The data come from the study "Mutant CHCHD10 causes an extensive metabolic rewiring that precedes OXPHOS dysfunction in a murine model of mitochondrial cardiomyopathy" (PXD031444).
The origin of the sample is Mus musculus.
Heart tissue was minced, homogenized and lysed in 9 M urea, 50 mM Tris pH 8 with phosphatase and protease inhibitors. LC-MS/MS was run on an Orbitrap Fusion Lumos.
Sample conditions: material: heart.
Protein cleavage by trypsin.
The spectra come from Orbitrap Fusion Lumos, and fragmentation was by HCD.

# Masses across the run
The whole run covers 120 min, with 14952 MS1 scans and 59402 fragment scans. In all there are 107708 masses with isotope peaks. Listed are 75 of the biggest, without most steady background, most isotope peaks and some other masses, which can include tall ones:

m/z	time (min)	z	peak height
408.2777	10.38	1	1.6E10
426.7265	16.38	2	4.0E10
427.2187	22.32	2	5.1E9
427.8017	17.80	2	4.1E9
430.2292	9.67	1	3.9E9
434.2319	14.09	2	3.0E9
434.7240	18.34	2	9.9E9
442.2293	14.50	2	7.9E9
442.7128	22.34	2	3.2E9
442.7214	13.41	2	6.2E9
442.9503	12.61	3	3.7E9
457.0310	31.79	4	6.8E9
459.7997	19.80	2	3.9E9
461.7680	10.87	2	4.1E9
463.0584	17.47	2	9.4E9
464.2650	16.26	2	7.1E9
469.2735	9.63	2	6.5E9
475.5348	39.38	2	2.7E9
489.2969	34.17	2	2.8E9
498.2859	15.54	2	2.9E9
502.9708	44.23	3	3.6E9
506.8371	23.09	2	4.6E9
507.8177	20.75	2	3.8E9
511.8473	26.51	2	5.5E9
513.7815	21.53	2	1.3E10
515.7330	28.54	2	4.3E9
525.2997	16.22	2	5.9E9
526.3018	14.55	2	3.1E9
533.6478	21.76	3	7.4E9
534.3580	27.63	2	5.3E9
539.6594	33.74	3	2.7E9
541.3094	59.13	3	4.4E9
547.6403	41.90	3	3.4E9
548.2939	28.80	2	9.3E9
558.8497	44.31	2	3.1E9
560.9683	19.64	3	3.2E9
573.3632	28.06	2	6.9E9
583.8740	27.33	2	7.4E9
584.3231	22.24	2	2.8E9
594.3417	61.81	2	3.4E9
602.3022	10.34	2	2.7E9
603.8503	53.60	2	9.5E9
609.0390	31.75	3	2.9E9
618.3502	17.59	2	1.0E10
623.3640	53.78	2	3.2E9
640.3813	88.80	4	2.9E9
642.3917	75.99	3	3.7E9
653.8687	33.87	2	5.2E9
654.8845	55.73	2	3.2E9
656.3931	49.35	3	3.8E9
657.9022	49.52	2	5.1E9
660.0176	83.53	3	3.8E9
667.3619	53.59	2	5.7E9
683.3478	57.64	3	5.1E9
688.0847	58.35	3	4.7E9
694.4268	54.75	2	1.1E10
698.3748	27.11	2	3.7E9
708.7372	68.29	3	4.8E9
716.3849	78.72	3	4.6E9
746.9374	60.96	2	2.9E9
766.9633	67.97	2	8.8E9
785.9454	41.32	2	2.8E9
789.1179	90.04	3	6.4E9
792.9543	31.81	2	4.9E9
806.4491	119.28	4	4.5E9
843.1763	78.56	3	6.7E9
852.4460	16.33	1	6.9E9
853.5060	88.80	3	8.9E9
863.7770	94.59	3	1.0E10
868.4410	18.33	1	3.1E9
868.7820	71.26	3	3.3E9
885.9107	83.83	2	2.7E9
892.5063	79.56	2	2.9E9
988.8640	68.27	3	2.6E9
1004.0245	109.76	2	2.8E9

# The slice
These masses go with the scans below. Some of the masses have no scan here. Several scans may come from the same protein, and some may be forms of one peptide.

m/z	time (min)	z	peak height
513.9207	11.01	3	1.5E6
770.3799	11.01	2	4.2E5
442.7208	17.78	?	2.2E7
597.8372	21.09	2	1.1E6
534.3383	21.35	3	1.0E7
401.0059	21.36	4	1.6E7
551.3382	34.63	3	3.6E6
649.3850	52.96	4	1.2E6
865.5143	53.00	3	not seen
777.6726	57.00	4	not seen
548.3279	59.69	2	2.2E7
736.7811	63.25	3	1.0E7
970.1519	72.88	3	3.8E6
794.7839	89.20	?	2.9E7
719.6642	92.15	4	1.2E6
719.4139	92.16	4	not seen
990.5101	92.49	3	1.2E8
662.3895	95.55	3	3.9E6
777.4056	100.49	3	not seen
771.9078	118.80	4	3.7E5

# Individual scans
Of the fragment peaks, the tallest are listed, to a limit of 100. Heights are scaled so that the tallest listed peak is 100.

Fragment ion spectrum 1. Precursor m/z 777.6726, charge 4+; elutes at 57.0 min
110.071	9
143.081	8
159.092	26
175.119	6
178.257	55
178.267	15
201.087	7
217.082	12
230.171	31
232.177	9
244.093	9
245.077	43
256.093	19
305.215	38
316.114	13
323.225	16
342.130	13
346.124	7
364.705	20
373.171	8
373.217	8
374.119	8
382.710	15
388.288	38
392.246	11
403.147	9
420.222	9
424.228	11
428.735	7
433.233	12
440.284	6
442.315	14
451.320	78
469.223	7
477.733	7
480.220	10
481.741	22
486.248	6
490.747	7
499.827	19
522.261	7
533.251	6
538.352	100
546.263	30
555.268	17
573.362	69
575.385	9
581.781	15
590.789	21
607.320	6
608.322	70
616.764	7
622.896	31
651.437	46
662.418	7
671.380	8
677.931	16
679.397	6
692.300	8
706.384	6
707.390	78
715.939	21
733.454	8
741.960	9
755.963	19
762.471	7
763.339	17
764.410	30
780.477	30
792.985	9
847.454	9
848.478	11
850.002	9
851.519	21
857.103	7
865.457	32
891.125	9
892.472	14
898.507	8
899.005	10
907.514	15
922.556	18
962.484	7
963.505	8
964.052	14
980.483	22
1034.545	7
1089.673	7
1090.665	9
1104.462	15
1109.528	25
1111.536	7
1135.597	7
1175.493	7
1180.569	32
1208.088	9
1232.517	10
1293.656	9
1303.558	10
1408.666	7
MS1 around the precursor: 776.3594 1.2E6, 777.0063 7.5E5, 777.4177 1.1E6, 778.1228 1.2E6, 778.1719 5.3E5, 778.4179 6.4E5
Fragment annotation: y1 = 451.320 | y2 = 538.352 | y3 = 651.437 | y4 = 780.477 | y5 = 851.519 | y6 = 922.556 | y7^2+ = 677.931 | y8^2+ = 741.960 | y10^2+ = 850.002 | y11^2+ = 907.514 | y12^2+ = 964.052 | b1 = 392.246 | b3 = 608.322 | b4 = 707.390 | b5 = 764.410 | b6 = 865.457 | b7 = 980.483 | b8 = 1109.528 | b9 = 1180.569 | b10 = 1293.656 | b11 = 1408.666 | y4-18 = 762.471 | y8-17^2+ = 733.454 | y11-18^2+ = 898.507 | y11-17^2+ = 899.005 | b6-18 = 847.454 | b7-18 = 962.484 | a4 = 679.397 | int(AA) = 143.081 | int(EA) = 201.087 | int(SE) = 217.082 | int(DE) = 245.077 | int(DEA) = 316.114 | int(TDE) = 346.124 | int(SEVG) = 373.171 | int(GTDE) = 403.147 | int(K(tmtpro)AA) = 575.385 | int(TQK(tmtpro)) = 662.418 | intact tag = 305.215
Sequence: (tmtpro)-SSEVGTDEALDDTQK(tmtpro)AAELSK(tmtpro) via the M+1 peak, probability 0.99
Source protein: STE20-like serine/threonine-protein kinase (Slk, O54988)

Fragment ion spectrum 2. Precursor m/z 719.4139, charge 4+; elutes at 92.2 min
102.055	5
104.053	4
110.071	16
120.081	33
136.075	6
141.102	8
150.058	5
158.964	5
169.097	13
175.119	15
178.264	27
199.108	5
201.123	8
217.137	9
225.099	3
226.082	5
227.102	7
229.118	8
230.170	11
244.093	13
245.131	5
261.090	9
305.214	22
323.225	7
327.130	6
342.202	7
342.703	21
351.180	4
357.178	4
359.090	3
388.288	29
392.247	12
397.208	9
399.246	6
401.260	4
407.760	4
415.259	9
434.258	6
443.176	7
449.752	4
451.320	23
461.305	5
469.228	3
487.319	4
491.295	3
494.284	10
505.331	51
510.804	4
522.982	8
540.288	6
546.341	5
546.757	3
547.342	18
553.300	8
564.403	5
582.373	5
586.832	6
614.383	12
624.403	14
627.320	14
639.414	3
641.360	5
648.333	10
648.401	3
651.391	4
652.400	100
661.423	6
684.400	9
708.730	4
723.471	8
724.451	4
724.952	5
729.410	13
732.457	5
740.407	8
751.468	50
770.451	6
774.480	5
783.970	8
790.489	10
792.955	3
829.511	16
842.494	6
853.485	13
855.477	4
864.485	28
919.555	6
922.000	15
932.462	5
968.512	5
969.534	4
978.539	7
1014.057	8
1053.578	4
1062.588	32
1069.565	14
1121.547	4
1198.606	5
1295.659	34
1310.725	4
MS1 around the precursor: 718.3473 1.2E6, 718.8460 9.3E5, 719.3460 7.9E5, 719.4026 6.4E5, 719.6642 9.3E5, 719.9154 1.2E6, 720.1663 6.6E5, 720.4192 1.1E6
Fragment annotation: y1 = 175.119 | y4 = 540.288 | y5 = 627.320 | y6 = 740.407 | y7 = 853.485 | y8 = 968.512 | y9 = 1069.565 | y10 = 1198.606 | y11 = 1295.659 | y11^2+ = 648.333 | y12^2+ = 864.485 | y13^2+ = 922.000 | y14^2+ = 978.539 | y15^2+ = 1014.057 | y16^2+ = 1062.588 | y16^3+ = 708.730 | b1 = 392.247 | b2 = 505.331 | b3 = 652.400 | b4 = 751.468 | b6 = 919.555 | b9^2+ = 790.489 | y12-18^2+ = 855.477 | y14-18^2+ = 969.534 | y16-18^2+ = 1053.578 | b2-18 = 487.319 | a3 = 624.403 | a4 = 723.471 | int(PA-28) = 141.102 | int(PA) = 169.097 | int(PE-28) = 199.108 | int(LS) = 201.123 | int(SH) = 225.099 | int(PE) = 227.102 | int(LD) = 229.118 | int(DLL) = 342.202 | int(PALD) = 397.208 | int(PETD) = 443.176 | int(LDK(tmtpro)) = 661.423 | int(ALDK(tmtpro)) = 732.457 | int(PALDK(tmtpro)) = 829.511 | immonium E = 102.055 | immonium H = 110.071 | immonium F = 120.081 | intact tag = 305.214
Sequence: (tmtpro)-SLFVPALDK(tmtpro)PETDLLSHLDR, probability 0.99
Source protein: Dual specificity protein phosphatase 12 (Dusp12, Q9D0T2)

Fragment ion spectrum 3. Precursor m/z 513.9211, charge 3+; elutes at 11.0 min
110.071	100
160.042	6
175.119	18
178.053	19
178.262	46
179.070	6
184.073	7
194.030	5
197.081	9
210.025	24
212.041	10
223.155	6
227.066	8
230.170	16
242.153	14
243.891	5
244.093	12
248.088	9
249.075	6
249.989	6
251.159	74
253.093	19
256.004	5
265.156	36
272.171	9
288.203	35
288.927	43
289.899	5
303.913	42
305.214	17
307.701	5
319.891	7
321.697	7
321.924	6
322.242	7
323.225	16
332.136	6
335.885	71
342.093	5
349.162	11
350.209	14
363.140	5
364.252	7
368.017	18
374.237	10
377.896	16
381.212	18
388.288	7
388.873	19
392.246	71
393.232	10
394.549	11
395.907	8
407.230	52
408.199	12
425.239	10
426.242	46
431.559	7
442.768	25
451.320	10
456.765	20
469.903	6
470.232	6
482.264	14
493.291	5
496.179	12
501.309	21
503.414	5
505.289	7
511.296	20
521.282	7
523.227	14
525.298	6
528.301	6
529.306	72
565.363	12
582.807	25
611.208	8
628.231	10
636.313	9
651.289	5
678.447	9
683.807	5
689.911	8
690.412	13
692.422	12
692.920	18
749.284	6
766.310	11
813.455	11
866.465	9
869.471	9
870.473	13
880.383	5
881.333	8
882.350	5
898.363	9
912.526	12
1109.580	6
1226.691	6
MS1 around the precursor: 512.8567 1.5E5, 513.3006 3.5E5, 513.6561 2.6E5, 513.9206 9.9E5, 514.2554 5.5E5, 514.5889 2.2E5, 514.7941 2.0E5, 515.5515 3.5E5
Fragment annotation: y2 = 248.088 | y5 = 628.231 | y8 = 898.363 | b1 = 392.246 | b2 = 529.306 | b2^2+ = 265.156 | b3^2+ = 321.697 | b4^2+ = 350.209 | b5 = 813.455 | b5^2+ = 407.230 | b6 = 912.526 | b6^2+ = 456.765 | b7^2+ = 525.298 | b8^2+ = 582.807 | y5-17 = 611.208 | y8-17 = 881.333 | b2-18 = 511.296 | a1 = 364.252 | a2 = 501.309 | int(GNVH) = 408.199 | int(HDQD) = 496.179 | immonium H = 110.071 | intact tag = 305.214
Sequence: (tmtpro)-SHLGNVHDQDN, probability 0.99
Source protein: PEST proteolytic signal-containing nuclear protein (Pcnp, Q6P8I4)

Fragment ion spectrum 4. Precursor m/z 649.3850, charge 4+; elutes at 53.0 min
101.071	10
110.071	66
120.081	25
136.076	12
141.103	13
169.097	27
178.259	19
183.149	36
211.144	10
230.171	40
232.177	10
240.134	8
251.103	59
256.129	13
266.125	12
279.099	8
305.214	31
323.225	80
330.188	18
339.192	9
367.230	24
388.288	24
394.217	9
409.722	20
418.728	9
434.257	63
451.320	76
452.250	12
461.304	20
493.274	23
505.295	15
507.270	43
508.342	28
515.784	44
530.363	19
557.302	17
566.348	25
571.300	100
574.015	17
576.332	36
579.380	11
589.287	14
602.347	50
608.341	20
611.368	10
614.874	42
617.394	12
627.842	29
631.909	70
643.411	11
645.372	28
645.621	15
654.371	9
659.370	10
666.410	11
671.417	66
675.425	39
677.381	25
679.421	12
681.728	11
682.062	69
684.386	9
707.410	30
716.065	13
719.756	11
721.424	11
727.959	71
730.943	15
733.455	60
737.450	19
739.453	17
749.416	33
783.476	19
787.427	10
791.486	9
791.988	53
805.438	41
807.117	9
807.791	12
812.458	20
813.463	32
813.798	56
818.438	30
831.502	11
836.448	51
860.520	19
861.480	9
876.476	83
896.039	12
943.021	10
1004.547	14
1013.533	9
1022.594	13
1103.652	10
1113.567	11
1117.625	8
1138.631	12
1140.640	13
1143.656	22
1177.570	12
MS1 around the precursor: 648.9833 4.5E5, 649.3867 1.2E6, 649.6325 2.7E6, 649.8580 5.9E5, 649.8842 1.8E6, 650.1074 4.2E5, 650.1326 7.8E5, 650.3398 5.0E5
Fragment annotation: y1 = 451.320 | y2 = 508.342 | y4 = 733.455 | y4^2+ = 367.230 | y6^2+ = 631.909 | y7^2+ = 675.425 | y8^2+ = 739.453 | b1 = 434.257 | b3 = 602.347 | b4 = 749.416 | b5 = 836.448 | b7 = 1004.547 | b8 = 1117.625 | y8-17^2+ = 730.943 | b5-18 = 818.438 | a4 = 721.424 | int(SPA) = 256.129 | int(SPK(tmtpro)) = 617.394 | immonium Q = 101.071 | immonium F = 120.081 | intact tag = 305.214
Sequence: (tmtpro)-EPAFSPALQSPK(tmtpro)PQGK(tmtpro), probability 0.99
Source protein: Isoform 3 of Echinoderm microtubule-associated protein-like 1 (Eml1, Q05BC3-3)

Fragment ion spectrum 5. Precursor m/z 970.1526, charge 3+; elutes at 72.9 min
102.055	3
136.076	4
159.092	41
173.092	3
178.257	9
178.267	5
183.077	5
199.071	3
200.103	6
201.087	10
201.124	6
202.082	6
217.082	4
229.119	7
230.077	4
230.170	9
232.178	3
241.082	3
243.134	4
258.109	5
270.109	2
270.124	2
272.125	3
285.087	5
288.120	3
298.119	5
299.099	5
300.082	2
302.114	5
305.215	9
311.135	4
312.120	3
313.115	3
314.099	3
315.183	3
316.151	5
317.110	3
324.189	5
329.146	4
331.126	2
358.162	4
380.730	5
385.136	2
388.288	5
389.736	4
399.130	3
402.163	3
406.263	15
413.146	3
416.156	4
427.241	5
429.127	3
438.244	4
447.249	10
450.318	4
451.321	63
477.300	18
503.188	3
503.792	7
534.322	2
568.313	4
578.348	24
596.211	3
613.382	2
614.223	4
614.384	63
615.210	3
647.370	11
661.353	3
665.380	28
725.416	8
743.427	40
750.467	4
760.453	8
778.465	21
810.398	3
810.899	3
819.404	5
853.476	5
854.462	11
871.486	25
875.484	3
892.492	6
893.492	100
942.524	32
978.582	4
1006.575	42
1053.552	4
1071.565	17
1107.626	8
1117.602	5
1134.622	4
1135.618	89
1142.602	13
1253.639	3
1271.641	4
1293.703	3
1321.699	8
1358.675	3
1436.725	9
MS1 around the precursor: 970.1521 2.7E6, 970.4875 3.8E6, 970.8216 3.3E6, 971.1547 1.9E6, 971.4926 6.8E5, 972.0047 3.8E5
Fragment annotation: y1 = 451.321 | y2 = 614.384 | y3 = 743.427 | y4 = 871.486 | y5 = 942.524 | y6 = 1071.565 | y7 = 1142.602 | y8 = 1271.641 | y9 = 1358.675 | b1 = 406.263 | b2 = 477.300 | b3 = 578.348 | b4 = 665.380 | b5 = 778.465 | b6 = 893.492 | b7 = 1006.575 | b8 = 1135.618 | b9 = 1321.699 | b10 = 1436.725 | y3-18 = 725.416 | y4-18 = 853.476 | y4-17 = 854.462 | y4-18^2+ = 427.241 | y6-18 = 1053.552 | y8-18 = 1253.639 | b4-18 = 647.370 | b5-18 = 760.453 | b6-18 = 875.484 | b8-18 = 1117.602 | a5 = 750.467 | a7 = 978.582 | a8 = 1107.626 | a9 = 1293.703 | int(AT) = 173.092 | int(EA-18) = 183.077 | int(SE-18) = 199.071 | int(AQ) = 200.103 | int(EA) = 201.087 | int(SL) = 201.124 | int(NS) = 202.082 | int(SE) = 217.082 | int(LD) = 229.119 | int(DN) = 230.077 | int(LE) = 243.134 | int(QE) = 258.109 | int(SEA-18) = 270.109 | int(AEA) = 272.125 | int(SEA) = 288.120 | int(DNS-18) = 299.099 | int(WD) = 302.114 | int(EAQ-18) = 311.135 | int(NSE-18) = 313.115 | int(SLD) = 316.151 | int(DNS) = 317.110 | int(EAQ) = 329.146 | int(NSE) = 331.126 | int(DLE) = 358.162 | int(NSEA) = 402.163 | int(WDN) = 416.156 | int(WDNS) = 503.188 | immonium E = 102.055 | immonium Y = 136.076 | immonium W = 159.092 | intact tag = 305.215
Sequence: (tmtpro)-TATSLDLEWDNSEAEAQEYK(tmtpro), probability 0.99
Source protein: Tenascin-R (Tnr, Q8BYI9)

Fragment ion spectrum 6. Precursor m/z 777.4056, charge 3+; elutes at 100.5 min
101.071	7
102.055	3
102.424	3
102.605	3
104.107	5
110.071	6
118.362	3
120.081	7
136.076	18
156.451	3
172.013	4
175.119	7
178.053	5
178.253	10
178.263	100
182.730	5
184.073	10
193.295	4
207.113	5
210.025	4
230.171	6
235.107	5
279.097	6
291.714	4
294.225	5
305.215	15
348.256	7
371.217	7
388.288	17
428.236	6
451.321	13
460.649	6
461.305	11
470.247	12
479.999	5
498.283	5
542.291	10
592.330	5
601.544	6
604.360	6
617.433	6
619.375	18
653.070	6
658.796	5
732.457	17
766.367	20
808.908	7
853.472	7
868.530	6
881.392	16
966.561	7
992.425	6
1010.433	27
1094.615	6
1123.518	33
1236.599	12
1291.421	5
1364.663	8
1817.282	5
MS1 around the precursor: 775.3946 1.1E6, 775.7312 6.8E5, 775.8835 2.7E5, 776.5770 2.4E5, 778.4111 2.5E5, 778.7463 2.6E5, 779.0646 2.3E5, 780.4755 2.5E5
Fragment annotation: y1 = 175.119 | y6 = 766.367 | y7 = 881.392 | y8 = 1010.433 | y9 = 1123.518 | y10 = 1236.599 | y11 = 1364.663 | b3 = 617.433 | b4 = 732.457 | b6 = 966.561 | b7 = 1094.615 | y8-18 = 992.425 | int(K(tmtpro)AD) = 619.375 | immonium Q = 101.071 | immonium E = 102.055 | immonium F = 120.081 | immonium Y = 136.076 | intact tag = 305.215
Sequence: IK(tmtpro)ADYAQLLEDMQNAFR, probability 0.90
Source protein: V-type proton ATPase catalytic subunit A (Atp6v1a, P50516)

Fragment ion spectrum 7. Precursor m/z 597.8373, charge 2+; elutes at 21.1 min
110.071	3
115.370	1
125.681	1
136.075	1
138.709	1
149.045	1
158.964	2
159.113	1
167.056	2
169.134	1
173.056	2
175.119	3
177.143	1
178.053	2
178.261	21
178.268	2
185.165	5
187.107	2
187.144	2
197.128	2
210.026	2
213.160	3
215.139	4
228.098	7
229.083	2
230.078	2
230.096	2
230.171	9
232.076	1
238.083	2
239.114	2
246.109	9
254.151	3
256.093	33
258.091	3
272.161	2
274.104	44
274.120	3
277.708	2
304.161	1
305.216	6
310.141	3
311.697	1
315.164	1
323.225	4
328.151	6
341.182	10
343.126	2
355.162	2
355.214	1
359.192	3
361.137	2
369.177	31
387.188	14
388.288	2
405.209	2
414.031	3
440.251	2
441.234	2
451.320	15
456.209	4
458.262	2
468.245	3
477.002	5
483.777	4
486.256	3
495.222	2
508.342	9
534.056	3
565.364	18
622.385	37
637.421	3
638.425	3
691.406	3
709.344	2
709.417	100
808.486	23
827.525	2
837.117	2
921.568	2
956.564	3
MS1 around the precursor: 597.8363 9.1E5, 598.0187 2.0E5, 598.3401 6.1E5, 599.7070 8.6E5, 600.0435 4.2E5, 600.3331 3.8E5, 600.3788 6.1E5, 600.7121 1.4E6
Fragment annotation: y1 = 451.320 | y2 = 508.342 | y3 = 565.364 | y4 = 622.385 | y5 = 709.417 | y5^2+ = 355.214 | y6 = 808.486 | y7 = 921.568 | b2 = 173.056 | b3 = 274.104 | b4 = 387.188 | b5 = 486.256 | y5-18 = 691.406 | b3-18 = 256.093 | b4-18 = 369.177 | b5-18 = 468.245 | a3 = 246.109 | a4 = 359.192 | a5 = 458.262 | int(VS-28) = 159.113 | int(LV-28) = 185.165 | int(VS) = 187.107 | int(TL-28) = 187.144 | int(TL-18) = 197.128 | int(LV) = 213.160 | int(TL) = 215.139 | int(GTL-18) = 254.151 | int(GTL) = 272.161 | intact tag = 305.216
Sequence: DGTLVSGGGK(tmtpro), probability 0.99
Source protein: Isoform 3 of Echinoderm microtubule-associated protein-like 1 (Eml1, Q05BC3-3) (or a close relative)

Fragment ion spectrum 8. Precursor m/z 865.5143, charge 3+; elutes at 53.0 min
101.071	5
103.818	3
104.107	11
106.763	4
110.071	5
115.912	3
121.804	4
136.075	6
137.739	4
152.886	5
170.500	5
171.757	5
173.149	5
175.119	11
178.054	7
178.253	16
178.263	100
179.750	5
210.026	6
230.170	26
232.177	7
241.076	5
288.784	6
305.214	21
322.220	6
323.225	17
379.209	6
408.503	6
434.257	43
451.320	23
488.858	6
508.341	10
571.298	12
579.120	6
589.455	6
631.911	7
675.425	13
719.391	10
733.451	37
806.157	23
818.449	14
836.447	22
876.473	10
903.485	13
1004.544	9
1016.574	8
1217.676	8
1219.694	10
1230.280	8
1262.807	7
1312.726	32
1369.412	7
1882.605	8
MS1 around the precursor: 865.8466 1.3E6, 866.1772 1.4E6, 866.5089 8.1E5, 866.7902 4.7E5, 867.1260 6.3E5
The same neutral mass as scan 4, at another charge and at about the same time. The peaks in common include that scan's b1, b5, b7, y1, y2, y4, y6^2+ and y7^2+.
Fragment annotation: y1 = 451.320 | y2 = 508.341 | y4 = 733.451 | y6 = 1262.807 | y6^2+ = 631.911 | y7^2+ = 675.425 | b1 = 434.257 | b5 = 836.447 | b7 = 1004.544 | immonium Q = 101.071 | intact tag = 305.214
Sequence: (tmtpro)-EPAFSPALQSPK(tmtpro)PQGK(tmtpro), probability 0.99
Source protein: Isoform 3 of Echinoderm microtubule-associated protein-like 1 (Eml1, Q05BC3-3)

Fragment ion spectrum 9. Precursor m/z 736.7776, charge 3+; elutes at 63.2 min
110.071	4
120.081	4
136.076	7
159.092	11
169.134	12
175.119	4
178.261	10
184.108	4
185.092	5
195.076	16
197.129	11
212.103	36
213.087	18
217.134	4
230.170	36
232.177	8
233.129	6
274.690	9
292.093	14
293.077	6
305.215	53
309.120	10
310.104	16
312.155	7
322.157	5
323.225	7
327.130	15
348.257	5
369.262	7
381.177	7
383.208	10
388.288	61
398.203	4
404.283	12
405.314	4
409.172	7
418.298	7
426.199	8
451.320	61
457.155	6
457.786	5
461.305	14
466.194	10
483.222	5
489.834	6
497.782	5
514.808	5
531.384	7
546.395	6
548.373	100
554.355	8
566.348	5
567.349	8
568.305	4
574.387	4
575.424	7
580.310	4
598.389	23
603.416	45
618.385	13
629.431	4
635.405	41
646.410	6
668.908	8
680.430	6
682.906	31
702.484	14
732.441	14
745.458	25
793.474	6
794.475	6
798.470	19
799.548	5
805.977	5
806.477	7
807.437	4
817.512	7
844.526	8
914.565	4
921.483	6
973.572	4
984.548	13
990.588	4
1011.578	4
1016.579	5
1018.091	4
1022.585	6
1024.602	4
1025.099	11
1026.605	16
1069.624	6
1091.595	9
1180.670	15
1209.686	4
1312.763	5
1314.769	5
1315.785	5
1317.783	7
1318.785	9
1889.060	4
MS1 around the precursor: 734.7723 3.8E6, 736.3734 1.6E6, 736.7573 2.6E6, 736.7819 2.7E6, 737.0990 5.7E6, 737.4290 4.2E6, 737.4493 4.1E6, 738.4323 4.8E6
Fragment annotation: y1 = 451.320 | y2 = 598.389 | y3 = 745.458 | y4 = 844.526 | y5 = 973.572 | b1^2+ = 369.262 | b3^2+ = 489.834 | b4^2+ = 554.355 | b5^2+ = 618.385 | b6^2+ = 682.906 | b7^2+ = 732.441 | b8^2+ = 805.977 | immonium F = 120.081 | intact tag = 305.215 | b8^2+ 13C = 806.477
Sequence: (tmtpro)-K(tmtpro)LQEQEVFFK(tmtpro), probability 0.99
Source protein: STE20-like serine/threonine-protein kinase (Slk, O54988)

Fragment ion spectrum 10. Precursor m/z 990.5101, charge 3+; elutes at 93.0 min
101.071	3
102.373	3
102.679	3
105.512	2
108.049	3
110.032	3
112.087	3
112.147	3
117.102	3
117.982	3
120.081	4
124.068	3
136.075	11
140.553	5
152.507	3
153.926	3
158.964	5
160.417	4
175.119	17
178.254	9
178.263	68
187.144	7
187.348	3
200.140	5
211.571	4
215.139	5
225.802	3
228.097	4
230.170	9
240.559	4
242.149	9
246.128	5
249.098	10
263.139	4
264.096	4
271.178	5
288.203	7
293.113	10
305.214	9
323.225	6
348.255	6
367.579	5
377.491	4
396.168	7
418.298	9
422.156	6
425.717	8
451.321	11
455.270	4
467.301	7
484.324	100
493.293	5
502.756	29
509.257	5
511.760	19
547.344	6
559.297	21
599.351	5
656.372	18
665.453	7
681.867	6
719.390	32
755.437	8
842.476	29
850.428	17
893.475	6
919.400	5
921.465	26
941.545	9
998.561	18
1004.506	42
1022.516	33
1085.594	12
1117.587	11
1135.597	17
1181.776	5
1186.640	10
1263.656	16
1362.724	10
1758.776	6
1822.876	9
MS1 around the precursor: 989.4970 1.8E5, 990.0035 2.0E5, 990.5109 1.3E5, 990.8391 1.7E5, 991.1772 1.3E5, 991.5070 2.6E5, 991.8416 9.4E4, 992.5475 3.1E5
Fragment annotation: y1 = 175.119 | y2 = 288.203 | y4 = 484.324 | y5 = 599.351 | y6 = 656.372 | y7 = 755.437 | y8 = 842.476 | y9 = 941.545 | y10 = 998.561 | y11 = 1085.594 | y12 = 1186.640 | b1 = 418.298 | b2 = 547.344 | b4 = 719.390 | b5 = 850.428 | b6 = 921.465 | b7 = 1022.516 | b8 = 1135.597 | b9 = 1263.656 | b10 = 1362.724 | y2-17 = 271.178 | y4-17 = 467.301 | b7-18 = 1004.506 | b8-18 = 1117.587 | a6 = 893.475 | int(TI-28) = 187.144 | int(TI) = 215.139 | int(IQ) = 242.149 | int(VY) = 263.139 | int(YE) = 293.113 | int(YEE) = 422.156 | immonium Q = 101.071 | immonium R-17 = 112.087 | immonium Y = 136.075 | intact tag = 305.214
Sequence: (tmtpro)-LEGDMATIQVYEETSGVSVGDPVLR, probability 0.99
Source protein: V-type proton ATPase catalytic subunit A (Atp6v1a, P50516)

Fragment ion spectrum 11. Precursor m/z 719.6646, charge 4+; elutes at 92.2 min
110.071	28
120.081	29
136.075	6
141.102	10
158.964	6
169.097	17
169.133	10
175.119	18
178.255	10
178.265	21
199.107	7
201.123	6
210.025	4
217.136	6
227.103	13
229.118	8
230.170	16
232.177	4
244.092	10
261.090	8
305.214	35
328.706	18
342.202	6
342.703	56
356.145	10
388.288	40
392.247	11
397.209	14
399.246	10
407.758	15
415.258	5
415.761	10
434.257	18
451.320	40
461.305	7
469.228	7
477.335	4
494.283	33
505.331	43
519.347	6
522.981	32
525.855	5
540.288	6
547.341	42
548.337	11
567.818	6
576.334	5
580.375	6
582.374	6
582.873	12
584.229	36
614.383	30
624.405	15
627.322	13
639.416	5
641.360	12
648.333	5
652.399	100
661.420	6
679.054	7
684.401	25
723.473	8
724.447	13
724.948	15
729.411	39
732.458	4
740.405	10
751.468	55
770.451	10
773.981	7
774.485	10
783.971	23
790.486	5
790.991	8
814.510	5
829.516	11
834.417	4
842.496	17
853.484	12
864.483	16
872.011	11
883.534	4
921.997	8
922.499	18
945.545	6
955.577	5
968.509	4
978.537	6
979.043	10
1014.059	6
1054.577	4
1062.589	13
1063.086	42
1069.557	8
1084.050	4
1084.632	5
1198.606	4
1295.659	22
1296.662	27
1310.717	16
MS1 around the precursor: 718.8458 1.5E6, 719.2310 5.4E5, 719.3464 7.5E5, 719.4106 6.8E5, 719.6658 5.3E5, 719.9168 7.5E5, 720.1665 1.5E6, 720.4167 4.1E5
Fragment annotation: y1 = 175.119 | y4 = 540.288 | y5 = 627.322 | y6 = 740.405 | y7 = 853.484 | y8 = 968.509 | y9 = 1069.557 | y10 = 1198.606 | y11 = 1295.659 | y11^2+ = 648.333 | y12^2+ = 864.483 | y13^2+ = 921.997 | y14^2+ = 978.537 | y15^2+ = 1014.059 | y16^2+ = 1062.589 | b1 = 392.247 | b2 = 505.331 | b3 = 652.399 | b4 = 751.468 | b9^2+ = 790.486 | b12-17^2+ = 945.545 | a2 = 477.335 | a3 = 624.405 | a4 = 723.473 | int(DLL) = 342.202 | int(PALD) = 397.209 | int(LDK(tmtpro)) = 661.420 | int(ALDK(tmtpro)) = 732.458 | int(PALDK(tmtpro)) = 829.516 | immonium H = 110.071 | immonium F = 120.081 | intact tag = 305.214 | b9^2+ 13C = 790.991 | y13^2+ 13C = 922.499 | y14^2+ 13C = 979.043 | y16^2+ 13C = 1063.086 | y11 13C = 1296.662
Sequence: (tmtpro)-SLFVPALDK(tmtpro)PETDLLSHLDR via the M+1 peak, probability 0.99
Source protein: Dual specificity protein phosphatase 12 (Dusp12, Q9D0T2)

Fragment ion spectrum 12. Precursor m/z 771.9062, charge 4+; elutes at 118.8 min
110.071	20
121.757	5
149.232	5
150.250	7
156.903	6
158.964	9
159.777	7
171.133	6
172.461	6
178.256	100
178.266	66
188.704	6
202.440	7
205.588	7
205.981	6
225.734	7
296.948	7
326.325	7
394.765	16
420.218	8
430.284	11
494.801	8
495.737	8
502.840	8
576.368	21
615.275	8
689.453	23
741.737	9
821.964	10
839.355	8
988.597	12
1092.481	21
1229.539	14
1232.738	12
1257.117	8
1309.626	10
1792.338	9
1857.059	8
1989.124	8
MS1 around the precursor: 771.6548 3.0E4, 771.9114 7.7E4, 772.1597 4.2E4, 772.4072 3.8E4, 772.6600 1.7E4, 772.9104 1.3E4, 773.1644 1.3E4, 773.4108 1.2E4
Fragment annotation: y4 = 420.218 | y10 = 1092.481 | y11 = 1229.539 | y11^2+ = 615.275 | b3 = 576.368 | b4 = 689.453 | b7 = 988.597 | b13^2+ = 821.964 | immonium H = 110.071
Sequence: (tmtpro)-SIALVAEMIHTATLVHDDVIDDASSR via the M+1 peak, probability 0.90
Source protein: All trans-polyprenyl-diphosphate synthase PDSS1 (Pdss1, Q33DR2)

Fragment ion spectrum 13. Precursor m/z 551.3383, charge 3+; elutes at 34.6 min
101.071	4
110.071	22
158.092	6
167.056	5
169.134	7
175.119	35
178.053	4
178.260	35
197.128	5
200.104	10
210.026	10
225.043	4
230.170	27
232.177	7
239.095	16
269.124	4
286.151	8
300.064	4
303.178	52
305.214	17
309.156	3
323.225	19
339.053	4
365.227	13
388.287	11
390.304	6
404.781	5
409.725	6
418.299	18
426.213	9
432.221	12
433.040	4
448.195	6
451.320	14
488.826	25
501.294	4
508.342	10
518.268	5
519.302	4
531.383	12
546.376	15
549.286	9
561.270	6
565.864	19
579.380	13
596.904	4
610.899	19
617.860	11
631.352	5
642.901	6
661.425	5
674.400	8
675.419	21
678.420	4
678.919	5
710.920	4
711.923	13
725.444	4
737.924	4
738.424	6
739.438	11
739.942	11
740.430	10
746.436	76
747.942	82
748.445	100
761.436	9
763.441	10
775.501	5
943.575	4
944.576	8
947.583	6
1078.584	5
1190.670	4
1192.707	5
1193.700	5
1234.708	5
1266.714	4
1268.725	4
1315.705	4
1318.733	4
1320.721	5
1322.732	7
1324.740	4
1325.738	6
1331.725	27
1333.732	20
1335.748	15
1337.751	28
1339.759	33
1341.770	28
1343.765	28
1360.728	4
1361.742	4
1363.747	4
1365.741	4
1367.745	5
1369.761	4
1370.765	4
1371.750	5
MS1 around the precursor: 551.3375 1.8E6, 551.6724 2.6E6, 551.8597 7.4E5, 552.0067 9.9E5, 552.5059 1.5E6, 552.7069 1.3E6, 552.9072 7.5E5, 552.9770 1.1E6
Fragment annotation: y1 = 175.119 | y2 = 303.178 | y3 = 432.221 | y7 = 1234.708 | y7^2+ = 617.860 | b1 = 418.299 | b2 = 531.383 | b4^2+ = 546.376 | b5^2+ = 610.899 | b6^2+ = 675.419 | y1-17 = 158.092 | y2-17 = 286.151 | a1 = 390.304 | immonium Q = 101.071 | intact tag = 305.214
Sequence: (tmtpro)-LLQK(tmtpro)EEQR, probability 0.99
Source protein: STE20-like serine/threonine-protein kinase (Slk, O54988)

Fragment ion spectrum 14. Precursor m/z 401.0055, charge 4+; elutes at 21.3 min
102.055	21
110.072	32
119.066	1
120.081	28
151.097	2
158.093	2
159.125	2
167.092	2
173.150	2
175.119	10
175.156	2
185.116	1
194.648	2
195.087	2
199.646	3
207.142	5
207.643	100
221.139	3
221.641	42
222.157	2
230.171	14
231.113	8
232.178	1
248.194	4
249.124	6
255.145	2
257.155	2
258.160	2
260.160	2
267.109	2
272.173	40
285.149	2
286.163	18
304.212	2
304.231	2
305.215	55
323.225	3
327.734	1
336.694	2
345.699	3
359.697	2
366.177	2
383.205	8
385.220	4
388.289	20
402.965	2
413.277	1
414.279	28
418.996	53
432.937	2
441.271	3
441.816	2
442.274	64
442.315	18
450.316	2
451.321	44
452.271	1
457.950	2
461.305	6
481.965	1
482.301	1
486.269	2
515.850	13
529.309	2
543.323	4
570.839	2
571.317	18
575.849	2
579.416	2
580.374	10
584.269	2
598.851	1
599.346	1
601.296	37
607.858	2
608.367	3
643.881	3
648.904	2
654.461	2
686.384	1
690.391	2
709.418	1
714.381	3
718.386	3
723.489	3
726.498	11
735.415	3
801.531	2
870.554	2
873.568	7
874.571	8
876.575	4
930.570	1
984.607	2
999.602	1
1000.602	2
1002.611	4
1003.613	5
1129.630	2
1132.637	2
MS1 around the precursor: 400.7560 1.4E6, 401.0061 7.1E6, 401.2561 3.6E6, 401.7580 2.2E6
Fragment annotation: y1 = 175.119 | y2 = 272.173 | y3^2+ = 185.116 | b1 = 442.274 | b1^2+ = 221.641 | b2 = 874.571 | y1-17 = 158.093 | y2-17 = 255.145 | y6-17 = 709.418 | a1 = 414.279 | immonium H = 110.072 | intact tag = 305.215
Sequence: (tmtpro)-HK(tmtpro)IMLPPR via the M+1 peak, probability 0.95
Source protein: V-type proton ATPase catalytic subunit A (Atp6v1a, P50516)

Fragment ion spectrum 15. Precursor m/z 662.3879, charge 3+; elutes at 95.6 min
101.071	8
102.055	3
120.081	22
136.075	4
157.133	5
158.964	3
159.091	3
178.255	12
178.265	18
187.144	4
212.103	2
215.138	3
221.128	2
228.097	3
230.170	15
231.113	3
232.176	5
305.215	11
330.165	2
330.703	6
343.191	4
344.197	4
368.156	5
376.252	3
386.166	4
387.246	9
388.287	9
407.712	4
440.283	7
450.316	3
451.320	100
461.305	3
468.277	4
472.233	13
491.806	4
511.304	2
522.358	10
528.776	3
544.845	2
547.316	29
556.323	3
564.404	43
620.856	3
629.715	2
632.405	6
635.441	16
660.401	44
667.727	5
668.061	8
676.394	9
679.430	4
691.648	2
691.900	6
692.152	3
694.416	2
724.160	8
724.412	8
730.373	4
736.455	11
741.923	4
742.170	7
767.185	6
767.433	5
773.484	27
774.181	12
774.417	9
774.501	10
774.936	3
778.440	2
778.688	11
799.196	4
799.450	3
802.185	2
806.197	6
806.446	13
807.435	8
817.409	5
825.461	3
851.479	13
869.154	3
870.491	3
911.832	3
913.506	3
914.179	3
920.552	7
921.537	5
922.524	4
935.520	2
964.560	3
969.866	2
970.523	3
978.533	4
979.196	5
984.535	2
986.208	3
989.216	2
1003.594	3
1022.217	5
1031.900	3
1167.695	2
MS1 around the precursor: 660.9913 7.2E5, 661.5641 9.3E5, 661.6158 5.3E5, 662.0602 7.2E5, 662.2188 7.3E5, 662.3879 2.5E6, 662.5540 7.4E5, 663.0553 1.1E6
Fragment annotation: y1 = 451.320 | y2 = 564.404 | y3 = 679.430 | y4 = 736.455 | y5 = 851.479 | y6 = 964.560 | b1 = 376.252 | b3 = 547.316 | b4 = 660.401 | b5 = 773.484 | b6 = 920.552 | b7-18 = 1003.594 | a4 = 632.405 | int(TL-28) = 187.144 | int(TL) = 215.138 | int(TLD) = 330.165 | immonium F = 120.081 | intact tag = 305.215
Sequence: (tmtpro)-AGNILFTLDGDIK(tmtpro), probability 0.90
Source protein: STE20-like serine/threonine-protein kinase (Slk, O54988)

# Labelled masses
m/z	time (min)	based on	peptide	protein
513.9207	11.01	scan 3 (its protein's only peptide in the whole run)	(tmtpro)-SHLGNVHDQDN	Pcnp (rests on one peptide)
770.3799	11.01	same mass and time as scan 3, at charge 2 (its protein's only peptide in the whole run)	(tmtpro)-SHLGNVHDQDN	Pcnp (rests on one peptide)
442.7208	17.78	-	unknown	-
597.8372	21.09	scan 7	DGTLVSGGGK(tmtpro)	Eml1 (or a close relative)
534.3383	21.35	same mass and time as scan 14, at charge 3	(tmtpro)-HK(tmtpro)IMLPPR via the M+1 peak	Atp6v1a
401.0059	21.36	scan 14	(tmtpro)-HK(tmtpro)IMLPPR via the M+1 peak	Atp6v1a
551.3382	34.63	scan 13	(tmtpro)-LLQK(tmtpro)EEQR	Slk
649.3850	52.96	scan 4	(tmtpro)-EPAFSPALQSPK(tmtpro)PQGK(tmtpro)	Eml1
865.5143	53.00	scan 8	(tmtpro)-EPAFSPALQSPK(tmtpro)PQGK(tmtpro)	Eml1
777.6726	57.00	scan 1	(tmtpro)-SSEVGTDEALDDTQK(tmtpro)AAELSK(tmtpro) via the M+1 peak	Slk
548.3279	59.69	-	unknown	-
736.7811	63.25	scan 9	(tmtpro)-K(tmtpro)LQEQEVFFK(tmtpro)	Slk
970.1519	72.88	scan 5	(tmtpro)-TATSLDLEWDNSEAEAQEYK(tmtpro)	Tnr
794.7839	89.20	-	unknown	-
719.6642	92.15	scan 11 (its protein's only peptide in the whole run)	(tmtpro)-SLFVPALDK(tmtpro)PETDLLSHLDR via the M+1 peak	Dusp12 (rests on one peptide)
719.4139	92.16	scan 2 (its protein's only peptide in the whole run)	(tmtpro)-SLFVPALDK(tmtpro)PETDLLSHLDR	Dusp12 (rests on one peptide)
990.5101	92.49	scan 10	(tmtpro)-LEGDMATIQVYEETSGVSVGDPVLR	Atp6v1a
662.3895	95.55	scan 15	(tmtpro)-AGNILFTLDGDIK(tmtpro)	Slk
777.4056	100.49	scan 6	IK(tmtpro)ADYAQLLEDMQNAFR	Atp6v1a
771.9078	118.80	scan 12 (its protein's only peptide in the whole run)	(tmtpro)-SIALVAEMIHTATLVHDDVIDDASSR via the M+1 peak	Pdss1 (rests on one peptide)

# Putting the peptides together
- Scans 1, 9, 13 and 15: 4 peptides of STE20-like serine/threonine-protein kinase (Slk, O54988). These scans cover residues 158-170, 542-562, 834-841 and 1194-1203 of its 1233 residues.
- Scans 4, 7 and 8: 2 peptides of Isoform 3 of Echinoderm microtubule-associated protein-like 1 (Eml1, Q05BC3-3). These scans cover residues 176-191 and 487-496 of its 831 residues. 1 of the peptides could also come from a close relative.
- Scans 6, 10 and 14: 3 peptides of V-type proton ATPase catalytic subunit A (Atp6v1a, P50516). These scans cover residues 57-81, 164-171 and 597-613 of its 617 residues.